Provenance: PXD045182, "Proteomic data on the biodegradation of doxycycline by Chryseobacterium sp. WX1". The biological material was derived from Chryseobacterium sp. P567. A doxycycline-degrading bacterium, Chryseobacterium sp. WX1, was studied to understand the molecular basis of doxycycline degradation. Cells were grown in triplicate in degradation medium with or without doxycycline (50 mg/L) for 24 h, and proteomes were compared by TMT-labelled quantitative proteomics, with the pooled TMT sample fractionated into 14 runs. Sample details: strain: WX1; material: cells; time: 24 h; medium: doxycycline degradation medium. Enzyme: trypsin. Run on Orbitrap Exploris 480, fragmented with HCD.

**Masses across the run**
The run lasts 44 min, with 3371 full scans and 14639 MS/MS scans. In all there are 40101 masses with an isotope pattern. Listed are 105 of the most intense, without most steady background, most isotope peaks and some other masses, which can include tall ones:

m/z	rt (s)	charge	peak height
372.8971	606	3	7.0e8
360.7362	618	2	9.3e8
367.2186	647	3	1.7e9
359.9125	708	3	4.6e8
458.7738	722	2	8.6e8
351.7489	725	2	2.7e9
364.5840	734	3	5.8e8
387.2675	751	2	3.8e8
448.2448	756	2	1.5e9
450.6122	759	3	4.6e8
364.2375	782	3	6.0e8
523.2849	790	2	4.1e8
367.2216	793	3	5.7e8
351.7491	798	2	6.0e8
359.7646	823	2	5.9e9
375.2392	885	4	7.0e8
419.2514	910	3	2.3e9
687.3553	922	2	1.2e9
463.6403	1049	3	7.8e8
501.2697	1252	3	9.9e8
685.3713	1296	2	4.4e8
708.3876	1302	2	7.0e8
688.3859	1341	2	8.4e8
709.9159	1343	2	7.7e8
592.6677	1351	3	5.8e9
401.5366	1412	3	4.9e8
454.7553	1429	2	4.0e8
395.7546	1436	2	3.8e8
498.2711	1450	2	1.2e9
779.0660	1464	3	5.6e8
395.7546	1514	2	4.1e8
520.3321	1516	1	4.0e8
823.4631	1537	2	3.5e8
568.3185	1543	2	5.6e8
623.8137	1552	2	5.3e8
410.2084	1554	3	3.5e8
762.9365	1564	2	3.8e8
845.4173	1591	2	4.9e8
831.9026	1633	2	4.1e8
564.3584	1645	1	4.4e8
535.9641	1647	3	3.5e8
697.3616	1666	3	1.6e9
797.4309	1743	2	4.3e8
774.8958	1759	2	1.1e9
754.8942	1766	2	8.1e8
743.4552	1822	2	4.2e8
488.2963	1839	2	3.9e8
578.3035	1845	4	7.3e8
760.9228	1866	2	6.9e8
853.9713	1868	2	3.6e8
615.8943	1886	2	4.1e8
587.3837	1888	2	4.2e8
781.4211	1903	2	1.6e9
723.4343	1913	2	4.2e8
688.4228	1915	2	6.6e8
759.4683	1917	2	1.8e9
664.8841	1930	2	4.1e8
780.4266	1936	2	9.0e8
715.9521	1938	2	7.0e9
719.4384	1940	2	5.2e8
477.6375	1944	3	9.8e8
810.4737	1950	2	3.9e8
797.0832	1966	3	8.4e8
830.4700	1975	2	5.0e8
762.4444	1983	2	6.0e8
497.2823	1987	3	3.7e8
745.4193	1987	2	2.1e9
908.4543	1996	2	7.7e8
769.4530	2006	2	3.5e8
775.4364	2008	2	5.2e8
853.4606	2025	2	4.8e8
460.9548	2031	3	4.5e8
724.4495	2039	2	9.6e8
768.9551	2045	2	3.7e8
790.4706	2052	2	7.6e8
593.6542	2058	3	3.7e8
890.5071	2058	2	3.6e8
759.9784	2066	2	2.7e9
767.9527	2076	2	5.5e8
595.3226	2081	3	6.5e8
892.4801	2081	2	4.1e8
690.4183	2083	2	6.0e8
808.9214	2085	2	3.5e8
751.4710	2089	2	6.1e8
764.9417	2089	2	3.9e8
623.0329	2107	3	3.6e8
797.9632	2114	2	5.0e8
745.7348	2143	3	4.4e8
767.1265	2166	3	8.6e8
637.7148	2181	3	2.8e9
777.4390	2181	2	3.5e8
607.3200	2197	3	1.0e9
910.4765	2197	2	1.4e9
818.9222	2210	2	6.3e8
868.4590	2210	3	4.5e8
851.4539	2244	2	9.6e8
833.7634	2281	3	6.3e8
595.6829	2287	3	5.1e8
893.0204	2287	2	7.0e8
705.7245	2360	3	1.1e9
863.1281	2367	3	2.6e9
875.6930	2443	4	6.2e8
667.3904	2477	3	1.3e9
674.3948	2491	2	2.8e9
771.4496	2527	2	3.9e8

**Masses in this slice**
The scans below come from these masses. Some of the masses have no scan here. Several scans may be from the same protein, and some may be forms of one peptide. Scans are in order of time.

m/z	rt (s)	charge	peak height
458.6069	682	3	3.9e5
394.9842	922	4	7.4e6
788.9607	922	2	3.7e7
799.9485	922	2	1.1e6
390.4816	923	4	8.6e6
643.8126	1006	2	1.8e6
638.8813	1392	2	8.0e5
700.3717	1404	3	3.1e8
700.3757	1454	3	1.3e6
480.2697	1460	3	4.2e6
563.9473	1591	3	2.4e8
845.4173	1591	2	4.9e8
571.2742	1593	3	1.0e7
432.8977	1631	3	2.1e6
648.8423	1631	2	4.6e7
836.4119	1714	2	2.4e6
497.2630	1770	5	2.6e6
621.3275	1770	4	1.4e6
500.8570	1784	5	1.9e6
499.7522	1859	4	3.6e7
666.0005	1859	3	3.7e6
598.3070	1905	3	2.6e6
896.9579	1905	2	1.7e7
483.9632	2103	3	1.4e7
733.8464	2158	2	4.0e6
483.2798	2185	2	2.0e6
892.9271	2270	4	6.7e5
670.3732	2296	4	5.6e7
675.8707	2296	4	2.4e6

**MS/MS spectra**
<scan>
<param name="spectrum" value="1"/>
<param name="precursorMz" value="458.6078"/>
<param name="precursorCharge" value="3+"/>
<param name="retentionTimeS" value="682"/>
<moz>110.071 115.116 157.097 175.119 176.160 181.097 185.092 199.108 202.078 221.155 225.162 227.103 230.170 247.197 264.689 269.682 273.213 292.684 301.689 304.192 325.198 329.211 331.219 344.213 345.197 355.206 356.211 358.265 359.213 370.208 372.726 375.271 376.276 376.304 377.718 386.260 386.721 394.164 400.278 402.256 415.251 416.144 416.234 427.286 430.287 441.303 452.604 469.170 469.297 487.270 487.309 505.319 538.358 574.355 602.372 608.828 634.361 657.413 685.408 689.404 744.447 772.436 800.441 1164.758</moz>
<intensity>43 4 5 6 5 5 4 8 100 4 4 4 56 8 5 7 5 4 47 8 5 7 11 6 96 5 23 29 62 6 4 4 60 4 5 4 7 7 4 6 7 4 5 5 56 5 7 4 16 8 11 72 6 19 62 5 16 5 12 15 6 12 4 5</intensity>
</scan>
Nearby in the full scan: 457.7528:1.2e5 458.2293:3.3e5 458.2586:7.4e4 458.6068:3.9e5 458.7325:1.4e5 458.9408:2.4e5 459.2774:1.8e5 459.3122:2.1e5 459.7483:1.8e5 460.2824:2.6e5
Ranking: {"(+229.16)-KPTESPEK(+229.16)": 0.30, "K(+229.16)PTESPEK(+229.16)": 0.20, "something unlisted": 0.50}
The doubt is over which residue is modified.
Protein: DNA translocase FtsK (EU348_22085, A0A411DTH7, Chryseobacterium indologenes), if the peptide is right
Peak assignments (first sequence): 505.319 y2 | 602.372 y3 | 376.276 y1 | 230.170 cleaved tag | 301.689 y3²⁺ | 358.265 b1 | 689.404 y4 | 772.436 b5 | 685.408 b4 | 487.309 y2-H2O | 269.682 b3-H2O²⁺ | 452.604 precursor-H2O³⁺ | 386.721 b5²⁺ | 538.358 b3-H2O | 744.447 a5 | 657.413 a4 | 377.718 b5-H2O²⁺ | 292.684 y3-H2O²⁺ | 800.441 y5-H2O

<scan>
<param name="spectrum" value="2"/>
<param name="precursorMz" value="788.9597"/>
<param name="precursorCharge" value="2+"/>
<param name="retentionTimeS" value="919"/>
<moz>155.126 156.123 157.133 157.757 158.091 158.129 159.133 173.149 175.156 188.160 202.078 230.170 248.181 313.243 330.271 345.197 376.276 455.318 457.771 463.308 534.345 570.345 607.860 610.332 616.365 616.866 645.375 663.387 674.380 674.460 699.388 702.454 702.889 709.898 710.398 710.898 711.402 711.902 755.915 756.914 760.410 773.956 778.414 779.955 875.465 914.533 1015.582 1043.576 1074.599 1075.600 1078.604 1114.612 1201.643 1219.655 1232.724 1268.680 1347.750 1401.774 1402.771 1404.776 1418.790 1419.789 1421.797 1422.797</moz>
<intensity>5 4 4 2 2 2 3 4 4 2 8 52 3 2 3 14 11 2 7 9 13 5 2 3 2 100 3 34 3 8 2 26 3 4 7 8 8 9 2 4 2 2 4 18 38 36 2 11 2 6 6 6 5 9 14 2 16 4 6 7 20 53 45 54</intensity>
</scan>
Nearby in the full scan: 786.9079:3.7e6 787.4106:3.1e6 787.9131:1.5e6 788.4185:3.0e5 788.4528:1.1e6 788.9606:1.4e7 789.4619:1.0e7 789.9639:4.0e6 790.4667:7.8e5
Ranking: {"(+229.16)-DK(+229.16)PDEASK(+229.16)": 0.99}
Protein: Uncharacterized protein (EU348_02745, A0A411DIC2, Chryseobacterium indologenes)
Peak assignments: 616.866 y7²⁺ | 230.170 cleaved tag | 875.465 y6 | 914.533 b4 | 663.387 y4 | 702.454 b2 | 779.955 precursor-H2O²⁺ | 1232.724 y7 | 345.197 b1 | 534.345 y3 | 1043.576 b5 | 376.276 y1 | 463.308 y2 | 674.460 a2 | 457.771 b4²⁺ | 1114.612 b6 | 1201.643 b7 | 570.345 int. K(+229.16)PD | 778.414 y5 | 645.375 y4-H2O | 455.318 int. K(+229.16)P | 699.388 int. K(+229.16)PDE | 760.410 y5-H2O | 1015.582 a5 | 607.860 y7-H2O²⁺

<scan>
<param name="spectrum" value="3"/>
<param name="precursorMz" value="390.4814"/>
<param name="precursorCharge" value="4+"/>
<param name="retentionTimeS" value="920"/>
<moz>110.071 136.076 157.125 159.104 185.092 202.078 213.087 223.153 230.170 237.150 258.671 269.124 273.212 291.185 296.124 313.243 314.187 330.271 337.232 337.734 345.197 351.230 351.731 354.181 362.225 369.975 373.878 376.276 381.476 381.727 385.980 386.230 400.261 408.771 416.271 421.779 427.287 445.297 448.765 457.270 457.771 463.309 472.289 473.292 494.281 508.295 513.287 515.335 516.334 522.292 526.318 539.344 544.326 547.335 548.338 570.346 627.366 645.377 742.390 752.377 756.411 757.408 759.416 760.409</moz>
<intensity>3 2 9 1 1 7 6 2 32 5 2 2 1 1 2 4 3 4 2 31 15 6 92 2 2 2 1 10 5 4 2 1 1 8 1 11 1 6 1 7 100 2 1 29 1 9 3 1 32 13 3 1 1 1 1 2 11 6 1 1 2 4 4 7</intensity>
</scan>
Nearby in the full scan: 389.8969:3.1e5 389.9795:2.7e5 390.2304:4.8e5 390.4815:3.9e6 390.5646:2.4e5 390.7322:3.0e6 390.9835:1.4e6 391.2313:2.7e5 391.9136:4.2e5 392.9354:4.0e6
Compared with scan 2, this peptide measures about 18.01 Da lighter. Recurring here: that scan's b1, b4²⁺ and y1. Moved by the same mass: that scan's y2 to 445.297, y3 to 516.334, y4 to 645.377, y5 to 760.409.
Ranking: {"(+229.16)-DK(+229.16)PDEAS(-18.01)K(+229.16)": 0.90}
Protein: Uncharacterized protein (EU348_02745, A0A411DIC2, Chryseobacterium indologenes)
Peak assignments: 457.771 b4²⁺ | 351.731 b2²⁺ | 230.170 cleaved tag | 516.334 y3 | 345.197 b1 | 522.292 b5²⁺ | 627.366 y4-H2O | 376.276 y1 | 760.409 y5 | 645.377 y4 | 213.087 int. PD | 445.297 y2 | 314.187 y4-H2O²⁺ | 513.287 b5-H2O²⁺ | 385.980 precursor-H2O⁴⁺ | 223.153 y2²⁺ | 258.671 y3²⁺ | 570.346 int. K(+229.16)PD | 742.390 y5-H2O | 185.092 int. PD-CO | 400.261 b3²⁺ | 448.765 b4-H2O²⁺ | 427.287 y2-H2O | 386.230 precursor-H2O⁴⁺ 13C

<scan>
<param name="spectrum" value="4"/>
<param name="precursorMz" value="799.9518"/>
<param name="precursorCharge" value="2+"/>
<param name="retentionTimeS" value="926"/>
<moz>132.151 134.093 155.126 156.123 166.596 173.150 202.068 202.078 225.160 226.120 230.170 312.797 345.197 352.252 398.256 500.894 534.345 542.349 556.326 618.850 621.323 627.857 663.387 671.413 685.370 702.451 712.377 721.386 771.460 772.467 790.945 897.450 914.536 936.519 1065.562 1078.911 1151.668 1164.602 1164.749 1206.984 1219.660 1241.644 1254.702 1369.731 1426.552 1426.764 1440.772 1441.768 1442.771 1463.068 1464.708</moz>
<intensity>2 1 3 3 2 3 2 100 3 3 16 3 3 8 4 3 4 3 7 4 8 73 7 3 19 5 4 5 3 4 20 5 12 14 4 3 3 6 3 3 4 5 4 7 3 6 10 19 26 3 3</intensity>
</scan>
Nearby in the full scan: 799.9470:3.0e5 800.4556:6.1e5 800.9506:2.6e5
Compared with scan 2, this peptide measures about 21.98 Da heavier. Shared peaks include scan 2's b1, b2, b4 and y3. Shifted by that mass, divided by the ion's charge: that scan's b5 to 1065.562, y4 to 685.370, y6 to 897.450, y7 to 1254.702, y7²⁺ to 627.857.
Ranking: {"(+229.16)-DK(+229.16)PDEASK(+229.16) with a sodium ion in place of a proton (+21.982 Da) (unlocalised)": 0.90}
Protein: Uncharacterized protein (EU348_02745, A0A411DIC2, Chryseobacterium indologenes)
Peak assignments: 627.857 y7²⁺ | 790.945 precursor-H2O²⁺ | 685.370 y4 | 230.170 cleaved tag | 914.536 b4 | 897.450 y6 | 702.451 b2 | 1065.562 b5 | 1254.702 y7 | 534.345 y3 | 618.850 y7-H2O²⁺ | 345.197 b1

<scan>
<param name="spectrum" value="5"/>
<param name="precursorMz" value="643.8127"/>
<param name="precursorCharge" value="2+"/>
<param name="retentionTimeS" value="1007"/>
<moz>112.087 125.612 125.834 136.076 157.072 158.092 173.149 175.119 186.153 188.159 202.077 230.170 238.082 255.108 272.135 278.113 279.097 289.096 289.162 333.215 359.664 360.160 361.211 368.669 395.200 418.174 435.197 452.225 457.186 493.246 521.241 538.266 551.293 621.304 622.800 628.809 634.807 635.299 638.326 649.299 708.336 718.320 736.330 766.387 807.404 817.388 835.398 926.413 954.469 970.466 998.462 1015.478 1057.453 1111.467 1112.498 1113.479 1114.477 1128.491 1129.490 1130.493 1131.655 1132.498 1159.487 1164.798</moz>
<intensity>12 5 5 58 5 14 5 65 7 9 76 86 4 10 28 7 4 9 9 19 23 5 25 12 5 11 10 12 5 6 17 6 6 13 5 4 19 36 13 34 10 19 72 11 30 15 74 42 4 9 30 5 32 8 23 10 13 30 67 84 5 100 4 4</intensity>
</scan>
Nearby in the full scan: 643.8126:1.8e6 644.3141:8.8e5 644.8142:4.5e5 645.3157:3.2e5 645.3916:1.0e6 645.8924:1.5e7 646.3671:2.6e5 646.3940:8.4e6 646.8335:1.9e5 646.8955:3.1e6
Ranking: {"(+229.16)-MC(+57.02)QSVYNR": 0.99}
Protein: Ferredoxin--NADP reductase (EU348_15390, A0A411DQ48, Chryseobacterium indologenes)
Peak assignments: 230.170 cleaved tag | 835.398 b5 | 736.330 b4 | 175.119 y1 | 136.076 Y immonium | 926.413 y7 | 635.299 precursor-NH3²⁺ | 649.299 b3 | 998.462 b6 | 807.404 a5 | 272.135 y2-NH3 | 361.211 b1 | 1112.498 b7 | 634.807 precursor-H2O²⁺ | 718.320 b4-H2O | 333.215 a1 | 521.241 b2 | 817.388 b5-H2O | 158.092 y1-NH3 | 621.304 a3 | 638.326 y5 | 452.225 y3 | 112.087 R-NH3 immonium | 766.387 y6 | 435.197 y3-NH3 | 708.336 a4 | 289.162 y2 | 970.466 a6 | 289.096 int. C(+57.02)Q | 278.113 int. YN | 551.293 y4 | 493.246 a2

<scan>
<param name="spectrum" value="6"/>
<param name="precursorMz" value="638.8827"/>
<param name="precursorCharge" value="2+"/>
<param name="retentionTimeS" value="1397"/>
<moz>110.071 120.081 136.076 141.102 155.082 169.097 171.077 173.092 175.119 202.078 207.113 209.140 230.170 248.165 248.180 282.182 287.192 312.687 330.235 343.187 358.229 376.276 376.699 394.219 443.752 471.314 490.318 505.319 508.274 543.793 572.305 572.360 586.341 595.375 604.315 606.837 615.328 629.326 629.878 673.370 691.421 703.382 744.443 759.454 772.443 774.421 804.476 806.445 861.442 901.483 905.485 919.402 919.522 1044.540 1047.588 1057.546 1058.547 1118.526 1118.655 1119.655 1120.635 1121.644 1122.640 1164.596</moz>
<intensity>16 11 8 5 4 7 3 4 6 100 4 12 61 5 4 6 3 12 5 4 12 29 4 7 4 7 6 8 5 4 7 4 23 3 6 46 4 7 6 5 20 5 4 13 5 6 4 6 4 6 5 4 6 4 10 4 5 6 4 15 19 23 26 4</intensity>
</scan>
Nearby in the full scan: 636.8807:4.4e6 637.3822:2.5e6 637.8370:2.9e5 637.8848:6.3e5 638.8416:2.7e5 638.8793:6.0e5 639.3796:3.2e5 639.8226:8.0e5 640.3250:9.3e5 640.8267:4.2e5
Ranking: {"(+229.16)-GALDSVEK(+229.16)": 0.90}
Protein: Ferredoxin--NADP reductase (EU348_15390, A0A411DQ48, Chryseobacterium indologenes)
Peak assignments: 230.170 cleaved tag | 376.276 y1 | 586.341 b4 | 691.421 y4 | 358.229 b2 | 505.319 y2 | 471.314 b3 | 629.878 precursor-H2O²⁺ | 919.522 y6 | 806.445 y5 | 901.483 b7 | 330.235 a2 | 772.443 b6 | 673.370 b5 | 744.443 a6 | 287.192 b1

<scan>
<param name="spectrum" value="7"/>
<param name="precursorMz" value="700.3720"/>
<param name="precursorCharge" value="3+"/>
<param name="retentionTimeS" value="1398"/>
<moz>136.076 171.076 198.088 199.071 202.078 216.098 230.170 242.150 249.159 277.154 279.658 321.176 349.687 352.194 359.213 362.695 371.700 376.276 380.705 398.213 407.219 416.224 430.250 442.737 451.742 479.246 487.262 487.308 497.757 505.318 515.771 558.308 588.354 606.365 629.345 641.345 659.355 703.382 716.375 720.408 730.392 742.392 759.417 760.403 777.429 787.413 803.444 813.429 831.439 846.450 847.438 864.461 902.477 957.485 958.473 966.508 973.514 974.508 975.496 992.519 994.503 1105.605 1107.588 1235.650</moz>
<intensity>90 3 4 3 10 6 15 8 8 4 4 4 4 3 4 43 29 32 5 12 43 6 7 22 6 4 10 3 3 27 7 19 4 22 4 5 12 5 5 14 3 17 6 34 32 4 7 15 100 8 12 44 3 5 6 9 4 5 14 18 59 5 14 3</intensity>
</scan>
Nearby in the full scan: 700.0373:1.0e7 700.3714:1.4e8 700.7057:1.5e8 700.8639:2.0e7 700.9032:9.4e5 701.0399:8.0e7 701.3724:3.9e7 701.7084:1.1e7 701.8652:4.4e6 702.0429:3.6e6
Ranking: no reliable match

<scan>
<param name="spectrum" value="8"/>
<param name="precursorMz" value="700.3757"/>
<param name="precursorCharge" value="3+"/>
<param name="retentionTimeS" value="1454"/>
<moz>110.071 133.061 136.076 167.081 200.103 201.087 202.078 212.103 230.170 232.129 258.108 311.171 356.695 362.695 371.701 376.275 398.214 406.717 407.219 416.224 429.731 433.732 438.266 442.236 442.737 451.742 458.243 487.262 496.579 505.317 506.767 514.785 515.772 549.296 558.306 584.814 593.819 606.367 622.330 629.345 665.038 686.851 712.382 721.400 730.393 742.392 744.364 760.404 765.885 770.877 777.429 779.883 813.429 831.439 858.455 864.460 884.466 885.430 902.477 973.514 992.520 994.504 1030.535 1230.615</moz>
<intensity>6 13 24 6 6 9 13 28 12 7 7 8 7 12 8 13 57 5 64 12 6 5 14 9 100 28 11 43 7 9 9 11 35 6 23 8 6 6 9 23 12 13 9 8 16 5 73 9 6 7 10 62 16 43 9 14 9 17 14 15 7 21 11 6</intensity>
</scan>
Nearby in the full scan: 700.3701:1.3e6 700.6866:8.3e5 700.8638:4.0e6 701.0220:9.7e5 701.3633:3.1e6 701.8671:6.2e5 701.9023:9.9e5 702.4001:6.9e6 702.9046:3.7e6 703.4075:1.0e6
Ranking: no peptide assigned

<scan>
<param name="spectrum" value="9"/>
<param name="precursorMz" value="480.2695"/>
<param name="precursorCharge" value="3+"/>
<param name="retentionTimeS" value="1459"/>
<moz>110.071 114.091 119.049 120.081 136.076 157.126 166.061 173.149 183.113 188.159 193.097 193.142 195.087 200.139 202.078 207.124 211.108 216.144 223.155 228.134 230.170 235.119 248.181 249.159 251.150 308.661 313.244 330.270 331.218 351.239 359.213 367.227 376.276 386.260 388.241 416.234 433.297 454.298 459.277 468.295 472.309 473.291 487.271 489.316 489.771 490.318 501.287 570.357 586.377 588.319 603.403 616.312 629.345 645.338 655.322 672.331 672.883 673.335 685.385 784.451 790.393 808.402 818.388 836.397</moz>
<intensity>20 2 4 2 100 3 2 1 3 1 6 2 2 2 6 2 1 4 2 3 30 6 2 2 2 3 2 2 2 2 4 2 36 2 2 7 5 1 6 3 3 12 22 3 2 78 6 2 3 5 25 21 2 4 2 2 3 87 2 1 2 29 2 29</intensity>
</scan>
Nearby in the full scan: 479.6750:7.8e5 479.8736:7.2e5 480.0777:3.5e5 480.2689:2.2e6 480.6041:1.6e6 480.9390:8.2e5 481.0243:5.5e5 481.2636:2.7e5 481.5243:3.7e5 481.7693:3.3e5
Ranking: {"(+229.16)-EGAEGYLNK(+229.16)": 0.99}
Protein: Response regulator transcription factor (EU348_21110, A0A411DT43, Chryseobacterium indologenes)
Peak assignments: 136.076 Y immonium | 673.335 b5 | 490.318 y2 | 376.276 y1 | 230.170 cleaved tag | 808.402 a6 | 836.397 b6 | 603.403 y3 | 487.271 b3 | 616.312 b4 | 473.291 y2-NH3 | 416.234 b2 | 459.277 a3 | 588.319 a4 | 645.338 a5 | 359.213 b1 | 586.377 y3-NH3 | 228.134 int. LN | 472.309 y2-H2O | 655.322 b5-H2O | 200.139 int. LN-CO | 388.241 a2 | 818.388 b6-H2O | 331.218 a1

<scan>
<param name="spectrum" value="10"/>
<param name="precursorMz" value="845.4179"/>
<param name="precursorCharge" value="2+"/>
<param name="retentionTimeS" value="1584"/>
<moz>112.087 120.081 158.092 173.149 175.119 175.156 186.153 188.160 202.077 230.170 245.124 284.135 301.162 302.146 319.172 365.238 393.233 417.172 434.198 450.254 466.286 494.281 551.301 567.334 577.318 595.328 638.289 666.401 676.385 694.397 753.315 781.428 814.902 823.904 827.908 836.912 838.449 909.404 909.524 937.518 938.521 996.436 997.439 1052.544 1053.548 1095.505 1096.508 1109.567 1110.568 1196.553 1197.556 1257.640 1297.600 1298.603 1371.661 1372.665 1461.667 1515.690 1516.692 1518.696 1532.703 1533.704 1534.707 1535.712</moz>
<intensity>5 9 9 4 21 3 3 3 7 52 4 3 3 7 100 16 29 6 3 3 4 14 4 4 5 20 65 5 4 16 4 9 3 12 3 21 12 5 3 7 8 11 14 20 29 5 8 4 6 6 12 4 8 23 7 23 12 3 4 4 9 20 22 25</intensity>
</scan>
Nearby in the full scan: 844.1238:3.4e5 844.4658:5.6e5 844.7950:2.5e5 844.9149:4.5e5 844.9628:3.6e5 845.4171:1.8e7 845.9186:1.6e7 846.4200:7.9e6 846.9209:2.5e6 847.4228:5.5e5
Ranking: {"(+229.16)-YTTVSGVDGFDGSR": 0.99}
Protein: Ferredoxin--NADP reductase (EU348_15390, A0A411DQ48, Chryseobacterium indologenes)
Peak assignments: 319.172 y3 | 638.289 y6 | 230.170 cleaved tag | 393.233 b1 | 175.119 y1 | 595.328 b3 | 1052.544 b8 | 365.238 a1 | 694.397 b4 | 494.281 b2 | 997.439 y10 13C | 838.449 b6 | 996.436 y10 | 158.092 y1-NH3 | 781.428 b5 | 120.081 F immonium | 1297.600 y13 | 938.521 b7 13C | 302.146 y3-NH3 | 1371.661 b11 | 937.518 b7 | 1196.553 y12 | 417.172 y4-NH3 | 909.404 y9 | 666.401 a4 | 112.087 R-NH3 immonium | 577.318 b3-H2O | 1095.505 y11 | 466.286 a2 | 567.334 a3 | 245.124 y2-NH3 | 1109.567 b9 | 753.315 y7 | 676.385 b4-H2O | 301.162 y3-H2O | 909.524 a7 | 434.198 y4

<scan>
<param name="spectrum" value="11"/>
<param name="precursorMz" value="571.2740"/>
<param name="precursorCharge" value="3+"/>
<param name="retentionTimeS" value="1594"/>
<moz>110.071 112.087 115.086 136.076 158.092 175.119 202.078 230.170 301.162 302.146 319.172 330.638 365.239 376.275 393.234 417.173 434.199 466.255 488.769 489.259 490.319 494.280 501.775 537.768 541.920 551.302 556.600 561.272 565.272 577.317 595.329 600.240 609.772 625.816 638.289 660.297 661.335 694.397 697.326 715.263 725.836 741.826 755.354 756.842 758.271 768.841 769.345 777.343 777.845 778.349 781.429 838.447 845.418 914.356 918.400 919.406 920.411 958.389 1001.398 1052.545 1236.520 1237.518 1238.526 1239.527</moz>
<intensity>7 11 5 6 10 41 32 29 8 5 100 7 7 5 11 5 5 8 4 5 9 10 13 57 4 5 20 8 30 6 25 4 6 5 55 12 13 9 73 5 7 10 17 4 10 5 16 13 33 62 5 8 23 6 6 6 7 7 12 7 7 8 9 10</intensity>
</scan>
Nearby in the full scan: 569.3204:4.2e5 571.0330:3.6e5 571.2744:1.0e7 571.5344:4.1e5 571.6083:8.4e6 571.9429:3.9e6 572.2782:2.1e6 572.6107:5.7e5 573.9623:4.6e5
Relative to scan 10, this peptide measures about 21.98 Da heavier. Recurring here: that scan's b3, b4, b5, b6, y1, y3, y4 and y6.
Ranking: {"(+229.16)-YTTVSGVDGFDGSR, carrying a sodium ion in place of a proton (+21.982 Da) at an undetermined site": 0.90}
Protein: Ferredoxin--NADP reductase (EU348_15390, A0A411DQ48, Chryseobacterium indologenes)
Peak assignments: 319.172 y3 | 638.289 y6 | 175.119 y1 | 565.272 precursor-H2O³⁺ | 230.170 cleaved tag | 595.329 b3 | 1001.398 y10-NH3 | 660.297 y13²⁺ | 112.087 R-NH3 immonium | 393.234 b1 | 494.280 b2 | 758.271 y7-NH3 | 158.092 y1-NH3 | 694.397 b4 | 838.447 b6 | 301.162 y3-H2O | 365.239 a1 | 577.317 b3-H2O | 914.356 y9-NH3 | 609.772 y12²⁺ | 136.076 Y immonium | 781.429 b5 | 302.146 y3-NH3 | 434.199 y4 | 417.173 y4-NH3

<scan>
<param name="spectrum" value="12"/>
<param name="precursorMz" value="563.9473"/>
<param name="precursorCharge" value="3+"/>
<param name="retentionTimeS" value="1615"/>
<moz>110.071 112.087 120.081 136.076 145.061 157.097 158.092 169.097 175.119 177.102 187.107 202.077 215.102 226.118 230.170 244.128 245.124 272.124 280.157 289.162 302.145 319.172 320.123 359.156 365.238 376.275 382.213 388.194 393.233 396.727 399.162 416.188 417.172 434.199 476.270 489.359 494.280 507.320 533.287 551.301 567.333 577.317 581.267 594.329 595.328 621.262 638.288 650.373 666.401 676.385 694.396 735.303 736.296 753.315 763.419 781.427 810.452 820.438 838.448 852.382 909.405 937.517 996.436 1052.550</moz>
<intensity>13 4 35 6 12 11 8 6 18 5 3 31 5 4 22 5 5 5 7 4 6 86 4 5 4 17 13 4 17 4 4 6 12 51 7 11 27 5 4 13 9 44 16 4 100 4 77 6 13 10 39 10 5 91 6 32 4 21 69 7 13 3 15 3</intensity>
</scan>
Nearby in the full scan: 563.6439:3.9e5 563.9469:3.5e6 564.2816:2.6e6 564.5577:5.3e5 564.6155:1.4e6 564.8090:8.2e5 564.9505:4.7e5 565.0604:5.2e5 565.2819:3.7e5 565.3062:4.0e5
Same neutral mass as scan 10, in a different charge state. The peaks in common include scan 10's b8, y1, y3, y4, y6, y7, y9 and y10.
Ranking: {"(+229.16)-YTTVSGVDGFDGSR": 0.99}
Protein: Ferredoxin--NADP reductase (EU348_15390, A0A411DQ48, Chryseobacterium indologenes)
Peak assignments: 595.328 b3 | 753.315 y7 | 319.172 y3 | 638.288 y6 | 838.448 b6 | 434.199 y4 | 577.317 b3-H2O | 694.396 b4 | 120.081 F immonium | 781.427 b5 | 494.280 b2 | 230.170 cleaved tag | 820.438 b6-H2O | 175.119 y1 | 393.233 b1 | 581.267 y5 | 996.436 y10 | 909.405 y9 | 666.401 a4 | 145.061 int. SG | 417.172 y4-NH3 | 157.097 int. GV | 676.385 b4-H2O | 735.303 y7-H2O | 567.333 a3 | 158.092 y1-NH3 | 476.270 b2-H2O | 852.382 y8 | 763.419 b5-H2O | 302.145 y3-NH3 | 416.188 y4-H2O | 136.076 Y immonium | 169.097 int. VS-H2O | 244.128 int. VSG | 272.124 int. GVD | 215.102 int. VD | 359.156 int. SGVD | 245.124 y2-NH3 | 365.238 a1 | 112.087 R-NH3 immonium | 810.452 a6 | 621.262 y6-NH3 | 320.123 int. DGF | 226.118 int. VSG-H2O | 937.517 b7 | 187.107 int. VS | 1052.550 b8

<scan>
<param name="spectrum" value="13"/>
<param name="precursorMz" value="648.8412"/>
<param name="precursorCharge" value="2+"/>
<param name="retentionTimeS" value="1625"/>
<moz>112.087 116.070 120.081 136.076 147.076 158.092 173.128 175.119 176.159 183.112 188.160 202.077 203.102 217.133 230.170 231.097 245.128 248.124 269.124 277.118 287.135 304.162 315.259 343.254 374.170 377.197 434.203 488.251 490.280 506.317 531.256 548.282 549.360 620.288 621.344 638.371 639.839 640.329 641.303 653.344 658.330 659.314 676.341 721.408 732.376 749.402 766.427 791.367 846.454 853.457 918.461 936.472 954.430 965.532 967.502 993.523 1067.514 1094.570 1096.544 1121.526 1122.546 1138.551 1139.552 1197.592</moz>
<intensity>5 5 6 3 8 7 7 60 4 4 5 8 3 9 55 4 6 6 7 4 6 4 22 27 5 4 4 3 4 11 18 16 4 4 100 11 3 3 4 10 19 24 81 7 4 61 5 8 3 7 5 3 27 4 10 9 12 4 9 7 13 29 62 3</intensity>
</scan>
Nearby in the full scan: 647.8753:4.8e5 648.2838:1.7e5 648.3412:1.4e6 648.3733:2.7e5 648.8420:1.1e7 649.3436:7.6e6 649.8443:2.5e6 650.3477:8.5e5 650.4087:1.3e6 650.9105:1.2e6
Ranking: {"(+229.16)-IYDQPFER": 0.99}
Protein: Peptidyl-prolyl cis-trans isomerase (EU348_21220, A0A411DTB1, Chryseobacterium indologenes)
Peak assignments: 621.344 b3 | 676.341 y5 | 749.402 b4 | 175.119 y1 | 230.170 cleaved tag | 343.254 b1 | 954.430 y7 | 659.314 y5-NH3 | 315.259 a1 | 658.330 y5-H2O | 531.256 y4-NH3 | 548.282 y4 | 506.317 b2 | 993.523 b6 | 217.133 int. PF-CO | 791.367 y6 | 721.408 a4 | 158.092 y1-NH3 | 287.135 y2-NH3 | 245.128 int. PF | 120.081 F immonium | 374.170 int. PFE | 112.087 R-NH3 immonium | 965.532 a6 | 304.162 y2 | 277.118 int. FE | 732.376 b4-NH3 | 434.203 y3-NH3 | 136.076 Y immonium | 846.454 b5 | 640.329 precursor-NH3²⁺ | 639.839 precursor-H2O²⁺

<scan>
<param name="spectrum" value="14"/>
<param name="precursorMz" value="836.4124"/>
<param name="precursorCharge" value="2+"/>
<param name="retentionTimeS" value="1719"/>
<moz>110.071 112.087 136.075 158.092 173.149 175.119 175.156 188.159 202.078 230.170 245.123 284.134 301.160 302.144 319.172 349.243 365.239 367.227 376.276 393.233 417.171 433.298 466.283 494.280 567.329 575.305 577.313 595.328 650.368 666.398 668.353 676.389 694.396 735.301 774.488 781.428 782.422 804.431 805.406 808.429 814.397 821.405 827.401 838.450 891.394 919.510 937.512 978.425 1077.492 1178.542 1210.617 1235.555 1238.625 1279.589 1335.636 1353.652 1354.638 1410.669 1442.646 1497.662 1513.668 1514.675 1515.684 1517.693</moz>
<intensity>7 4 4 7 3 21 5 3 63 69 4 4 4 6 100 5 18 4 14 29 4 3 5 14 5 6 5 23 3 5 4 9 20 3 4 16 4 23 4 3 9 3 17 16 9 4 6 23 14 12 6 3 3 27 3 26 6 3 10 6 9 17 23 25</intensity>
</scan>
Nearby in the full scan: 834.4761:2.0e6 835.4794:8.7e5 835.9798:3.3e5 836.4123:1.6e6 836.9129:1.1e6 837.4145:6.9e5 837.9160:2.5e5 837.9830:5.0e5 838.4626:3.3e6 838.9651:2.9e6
Relative to scan 12, the neutral mass is about 18.01 Da lighter. Shared peaks include that scan's b2, b3, b4, b5, b6, b7, y1 and y3. Shifted by that mass: scan 12's y7 to 735.301, y9 to 891.394, y10 to 978.425.
Ranking: {"(+229.16)-YTTVSGVD(-18.01)GFDGSR": 0.80, "something unlisted": 0.20}
Protein: Ferredoxin--NADP reductase (EU348_15390, A0A411DQ48, Chryseobacterium indologenes), if the peptide is right
Peak assignments: 319.172 y3 | 230.170 cleaved tag | 393.233 b1 | 1279.589 y13 | 1353.652 b11 | 978.425 y10 | 595.328 b3 | 175.119 y1 | 694.396 b4 | 365.239 a1 | 827.401 precursor-H2O²⁺ | 781.428 b5 | 838.450 b6 | 1077.492 y11 | 494.280 b2 | 1178.542 y12 | 891.394 y9 | 676.389 b4-H2O | 158.092 y1-NH3 | 302.144 y3-NH3 | 937.512 b7 | 666.398 a4 | 577.313 b3-H2O | 466.283 a2 | 567.329 a3 | 919.510 b7-H2O | 245.123 y2-NH3 | 301.160 y3-H2O | 417.171 y4-NH3 | 136.075 Y immonium | 112.087 R-NH3 immonium | 1238.625 b10 | 735.301 y7 | 1410.669 b12 | 1335.636 b11-H2O

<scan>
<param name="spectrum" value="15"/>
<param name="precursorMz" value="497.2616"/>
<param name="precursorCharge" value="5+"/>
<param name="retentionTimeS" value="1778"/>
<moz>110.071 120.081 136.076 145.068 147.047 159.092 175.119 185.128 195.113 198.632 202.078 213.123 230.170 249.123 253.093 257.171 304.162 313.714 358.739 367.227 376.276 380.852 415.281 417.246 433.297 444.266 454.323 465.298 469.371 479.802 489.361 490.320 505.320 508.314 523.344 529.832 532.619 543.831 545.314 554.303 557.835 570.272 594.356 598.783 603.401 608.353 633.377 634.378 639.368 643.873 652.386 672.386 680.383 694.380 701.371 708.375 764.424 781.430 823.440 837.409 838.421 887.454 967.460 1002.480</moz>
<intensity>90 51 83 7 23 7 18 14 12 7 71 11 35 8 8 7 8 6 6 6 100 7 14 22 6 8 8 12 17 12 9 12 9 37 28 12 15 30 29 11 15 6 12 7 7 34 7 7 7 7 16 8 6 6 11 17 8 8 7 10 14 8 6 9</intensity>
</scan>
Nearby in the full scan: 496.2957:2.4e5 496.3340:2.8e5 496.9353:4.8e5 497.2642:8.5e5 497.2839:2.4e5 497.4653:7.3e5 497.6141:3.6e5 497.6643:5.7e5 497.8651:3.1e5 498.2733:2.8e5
Ranking: {"(+229.16)-EK(+229.16)LEGAEAGHDWFHIER": 0.99}
Protein: HD domain-containing protein (EG352_10520, A0AAD0YTU4, Chryseobacterium indologenes)
Peak assignments: 110.071 H immonium | 120.081 F immonium | 508.314 b5²⁺ | 230.170 cleaved tag | 608.353 b7²⁺ | 543.831 b6²⁺ | 417.246 y3 | 175.119 y1 | 532.619 b11³⁺ | 415.281 b3²⁺ | 479.802 b4²⁺ | 701.371 y5 | 554.303 y4 | 1002.480 y7 | 672.386 b9²⁺ | 887.454 y6 | 304.162 y2 | 643.873 b8²⁺ | 159.092 W immonium | 598.783 y9²⁺ | 358.739 b2²⁺ | 570.272 y8²⁺

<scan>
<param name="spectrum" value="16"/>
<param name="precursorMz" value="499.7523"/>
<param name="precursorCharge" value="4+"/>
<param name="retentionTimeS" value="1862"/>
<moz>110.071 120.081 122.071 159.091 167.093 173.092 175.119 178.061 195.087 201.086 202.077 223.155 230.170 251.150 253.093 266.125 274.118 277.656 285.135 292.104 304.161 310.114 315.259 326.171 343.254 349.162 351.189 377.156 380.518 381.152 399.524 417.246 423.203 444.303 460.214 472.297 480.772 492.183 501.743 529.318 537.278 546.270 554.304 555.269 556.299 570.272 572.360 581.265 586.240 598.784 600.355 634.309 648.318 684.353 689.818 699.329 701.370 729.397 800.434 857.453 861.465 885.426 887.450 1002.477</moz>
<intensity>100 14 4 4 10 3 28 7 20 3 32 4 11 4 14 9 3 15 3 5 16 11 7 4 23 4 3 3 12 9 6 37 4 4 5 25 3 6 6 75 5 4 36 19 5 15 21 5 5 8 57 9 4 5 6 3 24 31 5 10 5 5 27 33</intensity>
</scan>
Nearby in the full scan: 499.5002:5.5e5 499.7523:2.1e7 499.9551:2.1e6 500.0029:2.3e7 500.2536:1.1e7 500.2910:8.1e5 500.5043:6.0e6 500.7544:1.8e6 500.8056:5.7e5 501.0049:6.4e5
Compared with scan 15, this peptide measures about 486.29 Da lighter. Shared peaks include scan 15's y2, y3, y4, y5, y6, y7, y8²⁺ and y9²⁺.
Ranking: {"(+229.16)-LEGAEAGHDWFHIER": 0.99}
Protein: HD domain-containing protein (EG352_10520, A0AAD0YTU4, Chryseobacterium indologenes)
Peak assignments: 110.071 H immonium | 529.318 b3 | 600.355 b4 | 417.246 y3 | 554.304 y4 | 1002.477 y7 | 729.397 b5 | 175.119 y1 | 887.450 y6 | 472.297 b2 | 701.370 y5 | 343.254 b1 | 572.360 a4 | 195.087 int. GH | 555.269 b9²⁺ | 304.161 y2 | 570.272 y8²⁺ | 277.656 y4²⁺ | 120.081 F immonium | 253.093 int. HD | 380.518 y8³⁺ | 230.170 cleaved tag | 310.114 int. GHD | 167.093 int. GH-CO | 857.453 b7 | 266.125 int. AGH | 381.152 int. AGHD | 598.784 y9²⁺ | 315.259 a1 | 501.743 y7²⁺ | 689.818 y11-H2O²⁺ | 399.524 y9³⁺ | 800.434 b6 | 586.240 int. HDWF | 537.278 y4-NH3 | 223.155 int. HI-CO | 251.150 int. HI | 423.203 y10³⁺ | 648.318 b10²⁺ | 546.270 b9-H2O²⁺ | 444.303 a2 | 159.091 W immonium | 173.092 int. AE-CO | 351.189 y5²⁺ | 285.135 int. FH | 201.086 int. AE

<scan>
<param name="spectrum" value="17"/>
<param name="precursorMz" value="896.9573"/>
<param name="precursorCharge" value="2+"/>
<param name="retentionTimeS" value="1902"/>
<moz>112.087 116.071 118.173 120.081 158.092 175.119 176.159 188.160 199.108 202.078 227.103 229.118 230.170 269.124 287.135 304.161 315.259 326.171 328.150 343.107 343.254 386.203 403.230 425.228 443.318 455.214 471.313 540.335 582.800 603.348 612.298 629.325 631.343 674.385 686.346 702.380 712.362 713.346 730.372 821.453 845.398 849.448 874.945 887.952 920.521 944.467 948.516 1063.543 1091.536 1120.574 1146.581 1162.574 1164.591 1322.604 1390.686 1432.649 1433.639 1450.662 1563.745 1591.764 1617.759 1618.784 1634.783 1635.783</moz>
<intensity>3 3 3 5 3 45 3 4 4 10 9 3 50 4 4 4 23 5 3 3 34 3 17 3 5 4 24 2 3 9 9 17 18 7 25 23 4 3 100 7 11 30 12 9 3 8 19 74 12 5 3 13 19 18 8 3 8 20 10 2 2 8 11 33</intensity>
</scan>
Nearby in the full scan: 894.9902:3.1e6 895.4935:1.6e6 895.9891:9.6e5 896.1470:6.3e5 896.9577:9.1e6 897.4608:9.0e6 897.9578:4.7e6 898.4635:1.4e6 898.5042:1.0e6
Ranking: {"(+229.16)-LQC(+57.02)AFVDTPEVER": 0.99}
Protein: DNA translocase FtsK (EU348_22085, A0A411DTH7, Chryseobacterium indologenes)
Peak assignments: 730.372 y6 | 1063.543 b7 | 230.170 cleaved tag | 175.119 y1 | 343.254 b1 | 849.448 b5 | 471.313 b2 | 702.380 b4 | 315.259 a1 | 1450.662 y12 | 1164.591 b8 | 948.516 b6 | 631.343 b3 | 1322.604 y11 | 629.325 y5 | 403.230 y3 | 1162.574 y10 | 1091.536 y9 | 845.398 y7 | 227.103 int. PE | 603.348 a3 | 612.298 y5-NH3 | 887.952 precursor-H2O²⁺ | 1433.639 y12-NH3 | 1390.686 b10 | 944.467 y8 | 1618.784 b12 | 674.385 a4 | 821.453 a5 | 120.081 F immonium | 326.171 int. PEV | 443.318 a2 | 304.161 y2 | 199.108 int. TP | 287.135 y2-NH3 | 712.362 y6-H2O | 455.214 int. PEVE | 158.092 y1-NH3 | 386.203 y3-NH3 | 713.346 y6-NH3 | 920.521 a6 | 112.087 R-NH3 immonium | 1146.581 b8-H2O | 1432.649 y12-H2O | 229.118 int. EV | 328.150 int. TPE

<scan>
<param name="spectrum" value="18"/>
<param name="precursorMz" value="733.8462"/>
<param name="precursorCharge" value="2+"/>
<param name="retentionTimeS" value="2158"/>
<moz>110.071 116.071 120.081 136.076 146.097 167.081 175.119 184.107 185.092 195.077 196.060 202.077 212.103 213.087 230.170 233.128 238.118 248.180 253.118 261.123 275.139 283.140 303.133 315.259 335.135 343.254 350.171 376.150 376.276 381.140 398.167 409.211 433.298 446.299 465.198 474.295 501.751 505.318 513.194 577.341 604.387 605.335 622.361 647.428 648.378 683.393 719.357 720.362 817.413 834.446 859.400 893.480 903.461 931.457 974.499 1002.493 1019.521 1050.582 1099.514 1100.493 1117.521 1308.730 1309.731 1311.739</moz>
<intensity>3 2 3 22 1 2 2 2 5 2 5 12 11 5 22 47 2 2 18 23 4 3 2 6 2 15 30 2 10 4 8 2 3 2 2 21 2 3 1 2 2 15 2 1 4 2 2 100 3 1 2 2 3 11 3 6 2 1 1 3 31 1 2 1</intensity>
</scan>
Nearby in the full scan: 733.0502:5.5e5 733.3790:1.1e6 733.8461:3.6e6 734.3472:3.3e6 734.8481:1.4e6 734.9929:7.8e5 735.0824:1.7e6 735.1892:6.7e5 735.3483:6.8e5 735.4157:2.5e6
Ranking: {"(+229.16)-LMMDPNADPYA": 0.99}
Protein: (Fe-S)-binding protein (EU348_13325, A0A411DP28, Chryseobacterium indologenes)
Peak assignments: 720.362 b4 | 233.128 int. PY-CO | 1117.521 b8 | 350.171 y3 | 261.123 int. PY | 136.076 Y immonium | 230.170 cleaved tag | 474.295 b2 | 253.118 y2 | 343.254 b1 | 605.335 b3 | 212.103 int. PN | 931.457 b6 | 398.167 int. DPNA | 1002.493 b7 | 315.259 a1 | 213.087 int. DP | 185.092 int. DP-CO | 903.461 a6 | 817.413 b5 | 974.499 a7 | 1100.493 b8-NH3 | 283.140 int. PNA | 577.341 a3 | 446.299 a2 | 376.150 int. DPY | 465.198 y4 | 184.107 int. PN-CO | 1099.514 b8-H2O

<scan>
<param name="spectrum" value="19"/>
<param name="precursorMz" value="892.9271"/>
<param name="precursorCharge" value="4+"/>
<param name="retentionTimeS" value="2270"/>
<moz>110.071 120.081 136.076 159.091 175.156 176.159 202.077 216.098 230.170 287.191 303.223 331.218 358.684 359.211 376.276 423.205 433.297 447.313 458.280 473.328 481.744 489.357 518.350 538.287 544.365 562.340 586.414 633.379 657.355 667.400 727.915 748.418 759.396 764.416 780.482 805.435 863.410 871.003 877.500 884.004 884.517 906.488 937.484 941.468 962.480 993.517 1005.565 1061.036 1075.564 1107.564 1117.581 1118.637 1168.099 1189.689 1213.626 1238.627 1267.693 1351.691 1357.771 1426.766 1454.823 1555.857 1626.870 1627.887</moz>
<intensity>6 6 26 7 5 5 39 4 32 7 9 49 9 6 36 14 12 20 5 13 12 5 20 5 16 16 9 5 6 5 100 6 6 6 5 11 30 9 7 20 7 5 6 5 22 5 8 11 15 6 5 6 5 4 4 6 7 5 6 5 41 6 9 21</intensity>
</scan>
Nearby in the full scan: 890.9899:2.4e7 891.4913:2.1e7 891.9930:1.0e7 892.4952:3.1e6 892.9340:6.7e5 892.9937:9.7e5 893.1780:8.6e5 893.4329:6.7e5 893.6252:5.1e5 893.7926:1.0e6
Ranking: {"(+229.16)-SANMTEVLYVTDENDNYTTANSTGWDAK(+229.16)": 0.90}
Protein: HTH cro/C1-type domain-containing protein (EU348_12830, A0A411DNR7, Chryseobacterium indologenes)
Peak assignments: 376.276 y1 | 230.170 cleaved tag | 863.410 b6 | 136.076 Y immonium | 962.480 b7 | 447.313 y2 | 562.340 y3 | 1075.564 b8 | 805.435 y5 | 159.091 W immonium | 1238.627 b9 | 748.418 y4 | 1107.564 y8 | 906.488 y6 | 993.517 y7
Looks chimeric with: (+229.16)-TPPAAIQLMDAAK(+229.16), 2+, precursor 893.02. Ions: 518.350 y3 | 633.379 y4 | 667.400 b5 | 764.416 y5 | 780.482 b6 | 877.500 y6 | 1005.565 y7 | 1118.637 y8 | 1267.693 b10 | 1357.771 y11 | 1454.823 y12

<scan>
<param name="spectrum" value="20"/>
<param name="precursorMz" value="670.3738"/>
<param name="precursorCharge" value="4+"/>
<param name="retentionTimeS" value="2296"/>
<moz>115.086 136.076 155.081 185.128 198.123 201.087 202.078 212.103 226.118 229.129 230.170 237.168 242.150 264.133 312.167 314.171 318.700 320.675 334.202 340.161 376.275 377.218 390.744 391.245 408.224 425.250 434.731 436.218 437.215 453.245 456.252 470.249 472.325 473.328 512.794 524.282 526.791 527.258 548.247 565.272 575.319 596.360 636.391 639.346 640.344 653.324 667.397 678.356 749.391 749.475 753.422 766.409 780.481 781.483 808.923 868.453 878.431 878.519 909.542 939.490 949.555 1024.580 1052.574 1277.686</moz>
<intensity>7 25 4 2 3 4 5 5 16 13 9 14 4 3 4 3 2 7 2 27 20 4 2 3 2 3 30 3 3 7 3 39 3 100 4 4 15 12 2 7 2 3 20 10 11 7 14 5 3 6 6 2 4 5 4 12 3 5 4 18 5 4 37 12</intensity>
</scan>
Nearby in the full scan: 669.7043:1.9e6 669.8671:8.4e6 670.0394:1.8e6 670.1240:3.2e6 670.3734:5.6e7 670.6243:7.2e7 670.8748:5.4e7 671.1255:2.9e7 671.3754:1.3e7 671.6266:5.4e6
Ranking: {"(+229.16)-C(+57.02)HIIDALPQPGGQLAELYPK(+229.16)": 0.99}
Protein: Ferredoxin--NADP reductase (EU348_15390, A0A411DQ48, Chryseobacterium indologenes)
Peak assignments: 473.328 y2 | 470.249 b6²⁺ | 1052.574 b7 | 434.731 b5²⁺ | 340.161 int. QPGG | 136.076 Y immonium | 636.391 y3 | 376.275 y1 | 939.490 b6 | 226.118 int. PQ | 526.791 b7²⁺ | 237.168 y2²⁺ | 868.453 b5 | 527.258 b2 | 1277.686 b9 | 640.344 b3 | 639.346 b9²⁺ | 230.170 cleaved tag | 320.675 b3²⁺ | 565.272 int. PQPGGQ | 453.245 int. PGGQL | 749.475 y4 | 753.422 b4 | 878.519 y5 | 949.555 y6 | 212.103 int. PGG | 201.087 int. AE | 155.081 int. PG | 242.150 int. QL | 524.282 int. PGGQLA | 808.923 b13²⁺ | 377.218 b4²⁺ | 1024.580 a7 | 264.133 b2²⁺ | 198.123 int. PQ-CO | 437.215 int. PQPGG | 314.171 int. LAE | 185.128 int. AL | 575.319 b8²⁺ | 318.700 y3²⁺

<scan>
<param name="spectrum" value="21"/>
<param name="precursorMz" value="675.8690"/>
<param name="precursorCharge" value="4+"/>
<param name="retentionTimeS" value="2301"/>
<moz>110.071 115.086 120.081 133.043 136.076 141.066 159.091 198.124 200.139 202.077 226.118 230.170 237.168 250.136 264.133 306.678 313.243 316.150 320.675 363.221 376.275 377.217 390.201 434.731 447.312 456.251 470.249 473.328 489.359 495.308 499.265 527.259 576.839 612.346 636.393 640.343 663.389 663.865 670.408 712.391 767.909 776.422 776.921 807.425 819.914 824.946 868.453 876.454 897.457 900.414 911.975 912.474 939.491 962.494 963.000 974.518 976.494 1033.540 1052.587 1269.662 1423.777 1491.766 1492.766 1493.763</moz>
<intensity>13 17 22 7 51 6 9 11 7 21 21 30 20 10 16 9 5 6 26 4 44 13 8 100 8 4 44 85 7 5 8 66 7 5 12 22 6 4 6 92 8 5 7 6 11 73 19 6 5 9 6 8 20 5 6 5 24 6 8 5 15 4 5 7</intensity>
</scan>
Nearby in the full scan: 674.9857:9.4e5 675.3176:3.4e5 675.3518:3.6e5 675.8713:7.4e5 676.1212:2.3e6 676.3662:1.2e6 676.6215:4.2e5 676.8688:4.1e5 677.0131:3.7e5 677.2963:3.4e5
Ranking: no peptide assigned

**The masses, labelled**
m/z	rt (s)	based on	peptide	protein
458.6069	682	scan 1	(+229.16)-KPTESPEK(+229.16) (only a guess)	DNA translocase FtsK (A0A411DTH7), if the peptide is right
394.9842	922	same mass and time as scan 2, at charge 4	(+229.16)-DK(+229.16)PDEASK(+229.16)	Uncharacterized protein (A0A411DIC2)
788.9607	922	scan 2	(+229.16)-DK(+229.16)PDEASK(+229.16)	Uncharacterized protein (A0A411DIC2)
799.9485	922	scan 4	(+229.16)-DK(+229.16)PDEASK(+229.16) and a sodium ion in place of a proton (+21.982 Da), position not fixed by the fragments	Uncharacterized protein (A0A411DIC2)
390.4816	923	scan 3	(+229.16)-DK(+229.16)PDEAS(-18.01)K(+229.16)	Uncharacterized protein (A0A411DIC2)
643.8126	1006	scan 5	(+229.16)-MC(+57.02)QSVYNR	Ferredoxin--NADP reductase (A0A411DQ48)
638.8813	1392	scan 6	(+229.16)-GALDSVEK(+229.16)	Ferredoxin--NADP reductase (A0A411DQ48)
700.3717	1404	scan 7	no label	-
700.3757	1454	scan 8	no label	-
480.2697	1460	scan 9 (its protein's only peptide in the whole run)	(+229.16)-EGAEGYLNK(+229.16)	Response regulator transcription factor (A0A411DT43) (rests on one peptide)
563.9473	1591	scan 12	(+229.16)-YTTVSGVDGFDGSR	Ferredoxin--NADP reductase (A0A411DQ48)
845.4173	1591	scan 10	(+229.16)-YTTVSGVDGFDGSR	Ferredoxin--NADP reductase (A0A411DQ48)
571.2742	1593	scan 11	(+229.16)-YTTVSGVDGFDGSR + a sodium ion in place of a proton (+21.982 Da) (site open)	Ferredoxin--NADP reductase (A0A411DQ48)
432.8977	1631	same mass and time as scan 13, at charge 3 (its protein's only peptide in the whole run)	(+229.16)-IYDQPFER	Peptidyl-prolyl cis-trans isomerase (A0A411DTB1) (rests on one peptide)
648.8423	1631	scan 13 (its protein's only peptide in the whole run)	(+229.16)-IYDQPFER	Peptidyl-prolyl cis-trans isomerase (A0A411DTB1) (rests on one peptide)
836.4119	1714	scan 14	(+229.16)-YTTVSGVD(-18.01)GFDGSR (uncertain)	Ferredoxin--NADP reductase (A0A411DQ48), if the peptide is right
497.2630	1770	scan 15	(+229.16)-EK(+229.16)LEGAEAGHDWFHIER	HD domain-containing protein (A0AAD0YTU4)
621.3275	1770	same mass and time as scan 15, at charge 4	(+229.16)-EK(+229.16)LEGAEAGHDWFHIER	HD domain-containing protein (A0AAD0YTU4)
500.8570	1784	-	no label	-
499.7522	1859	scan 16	(+229.16)-LEGAEAGHDWFHIER	HD domain-containing protein (A0AAD0YTU4)
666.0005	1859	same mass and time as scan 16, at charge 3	(+229.16)-LEGAEAGHDWFHIER	HD domain-containing protein (A0AAD0YTU4)
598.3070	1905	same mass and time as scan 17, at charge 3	(+229.16)-LQC(+57.02)AFVDTPEVER	DNA translocase FtsK (A0A411DTH7)
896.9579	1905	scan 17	(+229.16)-LQC(+57.02)AFVDTPEVER	DNA translocase FtsK (A0A411DTH7)
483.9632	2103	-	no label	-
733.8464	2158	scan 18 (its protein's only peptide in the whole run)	(+229.16)-LMMDPNADPYA	(Fe-S)-binding protein (A0A411DP28) (rests on one peptide)
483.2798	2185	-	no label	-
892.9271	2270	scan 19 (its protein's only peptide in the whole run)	(+229.16)-SANMTEVLYVTDENDNYTTANSTGWDAK(+229.16)	HTH cro/C1-type domain-containing protein (A0A411DNR7) (rests on one peptide)
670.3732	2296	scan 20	(+229.16)-C(+57.02)HIIDALPQPGGQLAELYPK(+229.16)	Ferredoxin--NADP reductase (A0A411DQ48)
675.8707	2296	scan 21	no label	-

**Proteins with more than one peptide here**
- Scans 5, 6, 10, 11, 12 and 20: 4 peptides of Ferredoxin--NADP reductase (EU348_15390, A0A411DQ48, Chryseobacterium indologenes). These scans cover residues 29-48, 188-195, 308-315 and 326-339 of its 351 residues. Scan 14 may belong here too.
- Scans 15 and 16: 2 peptides of HD domain-containing protein (EG352_10520, A0AAD0YTU4, Chryseobacterium indologenes). These scans cover residues 14-30 of its 214 residues.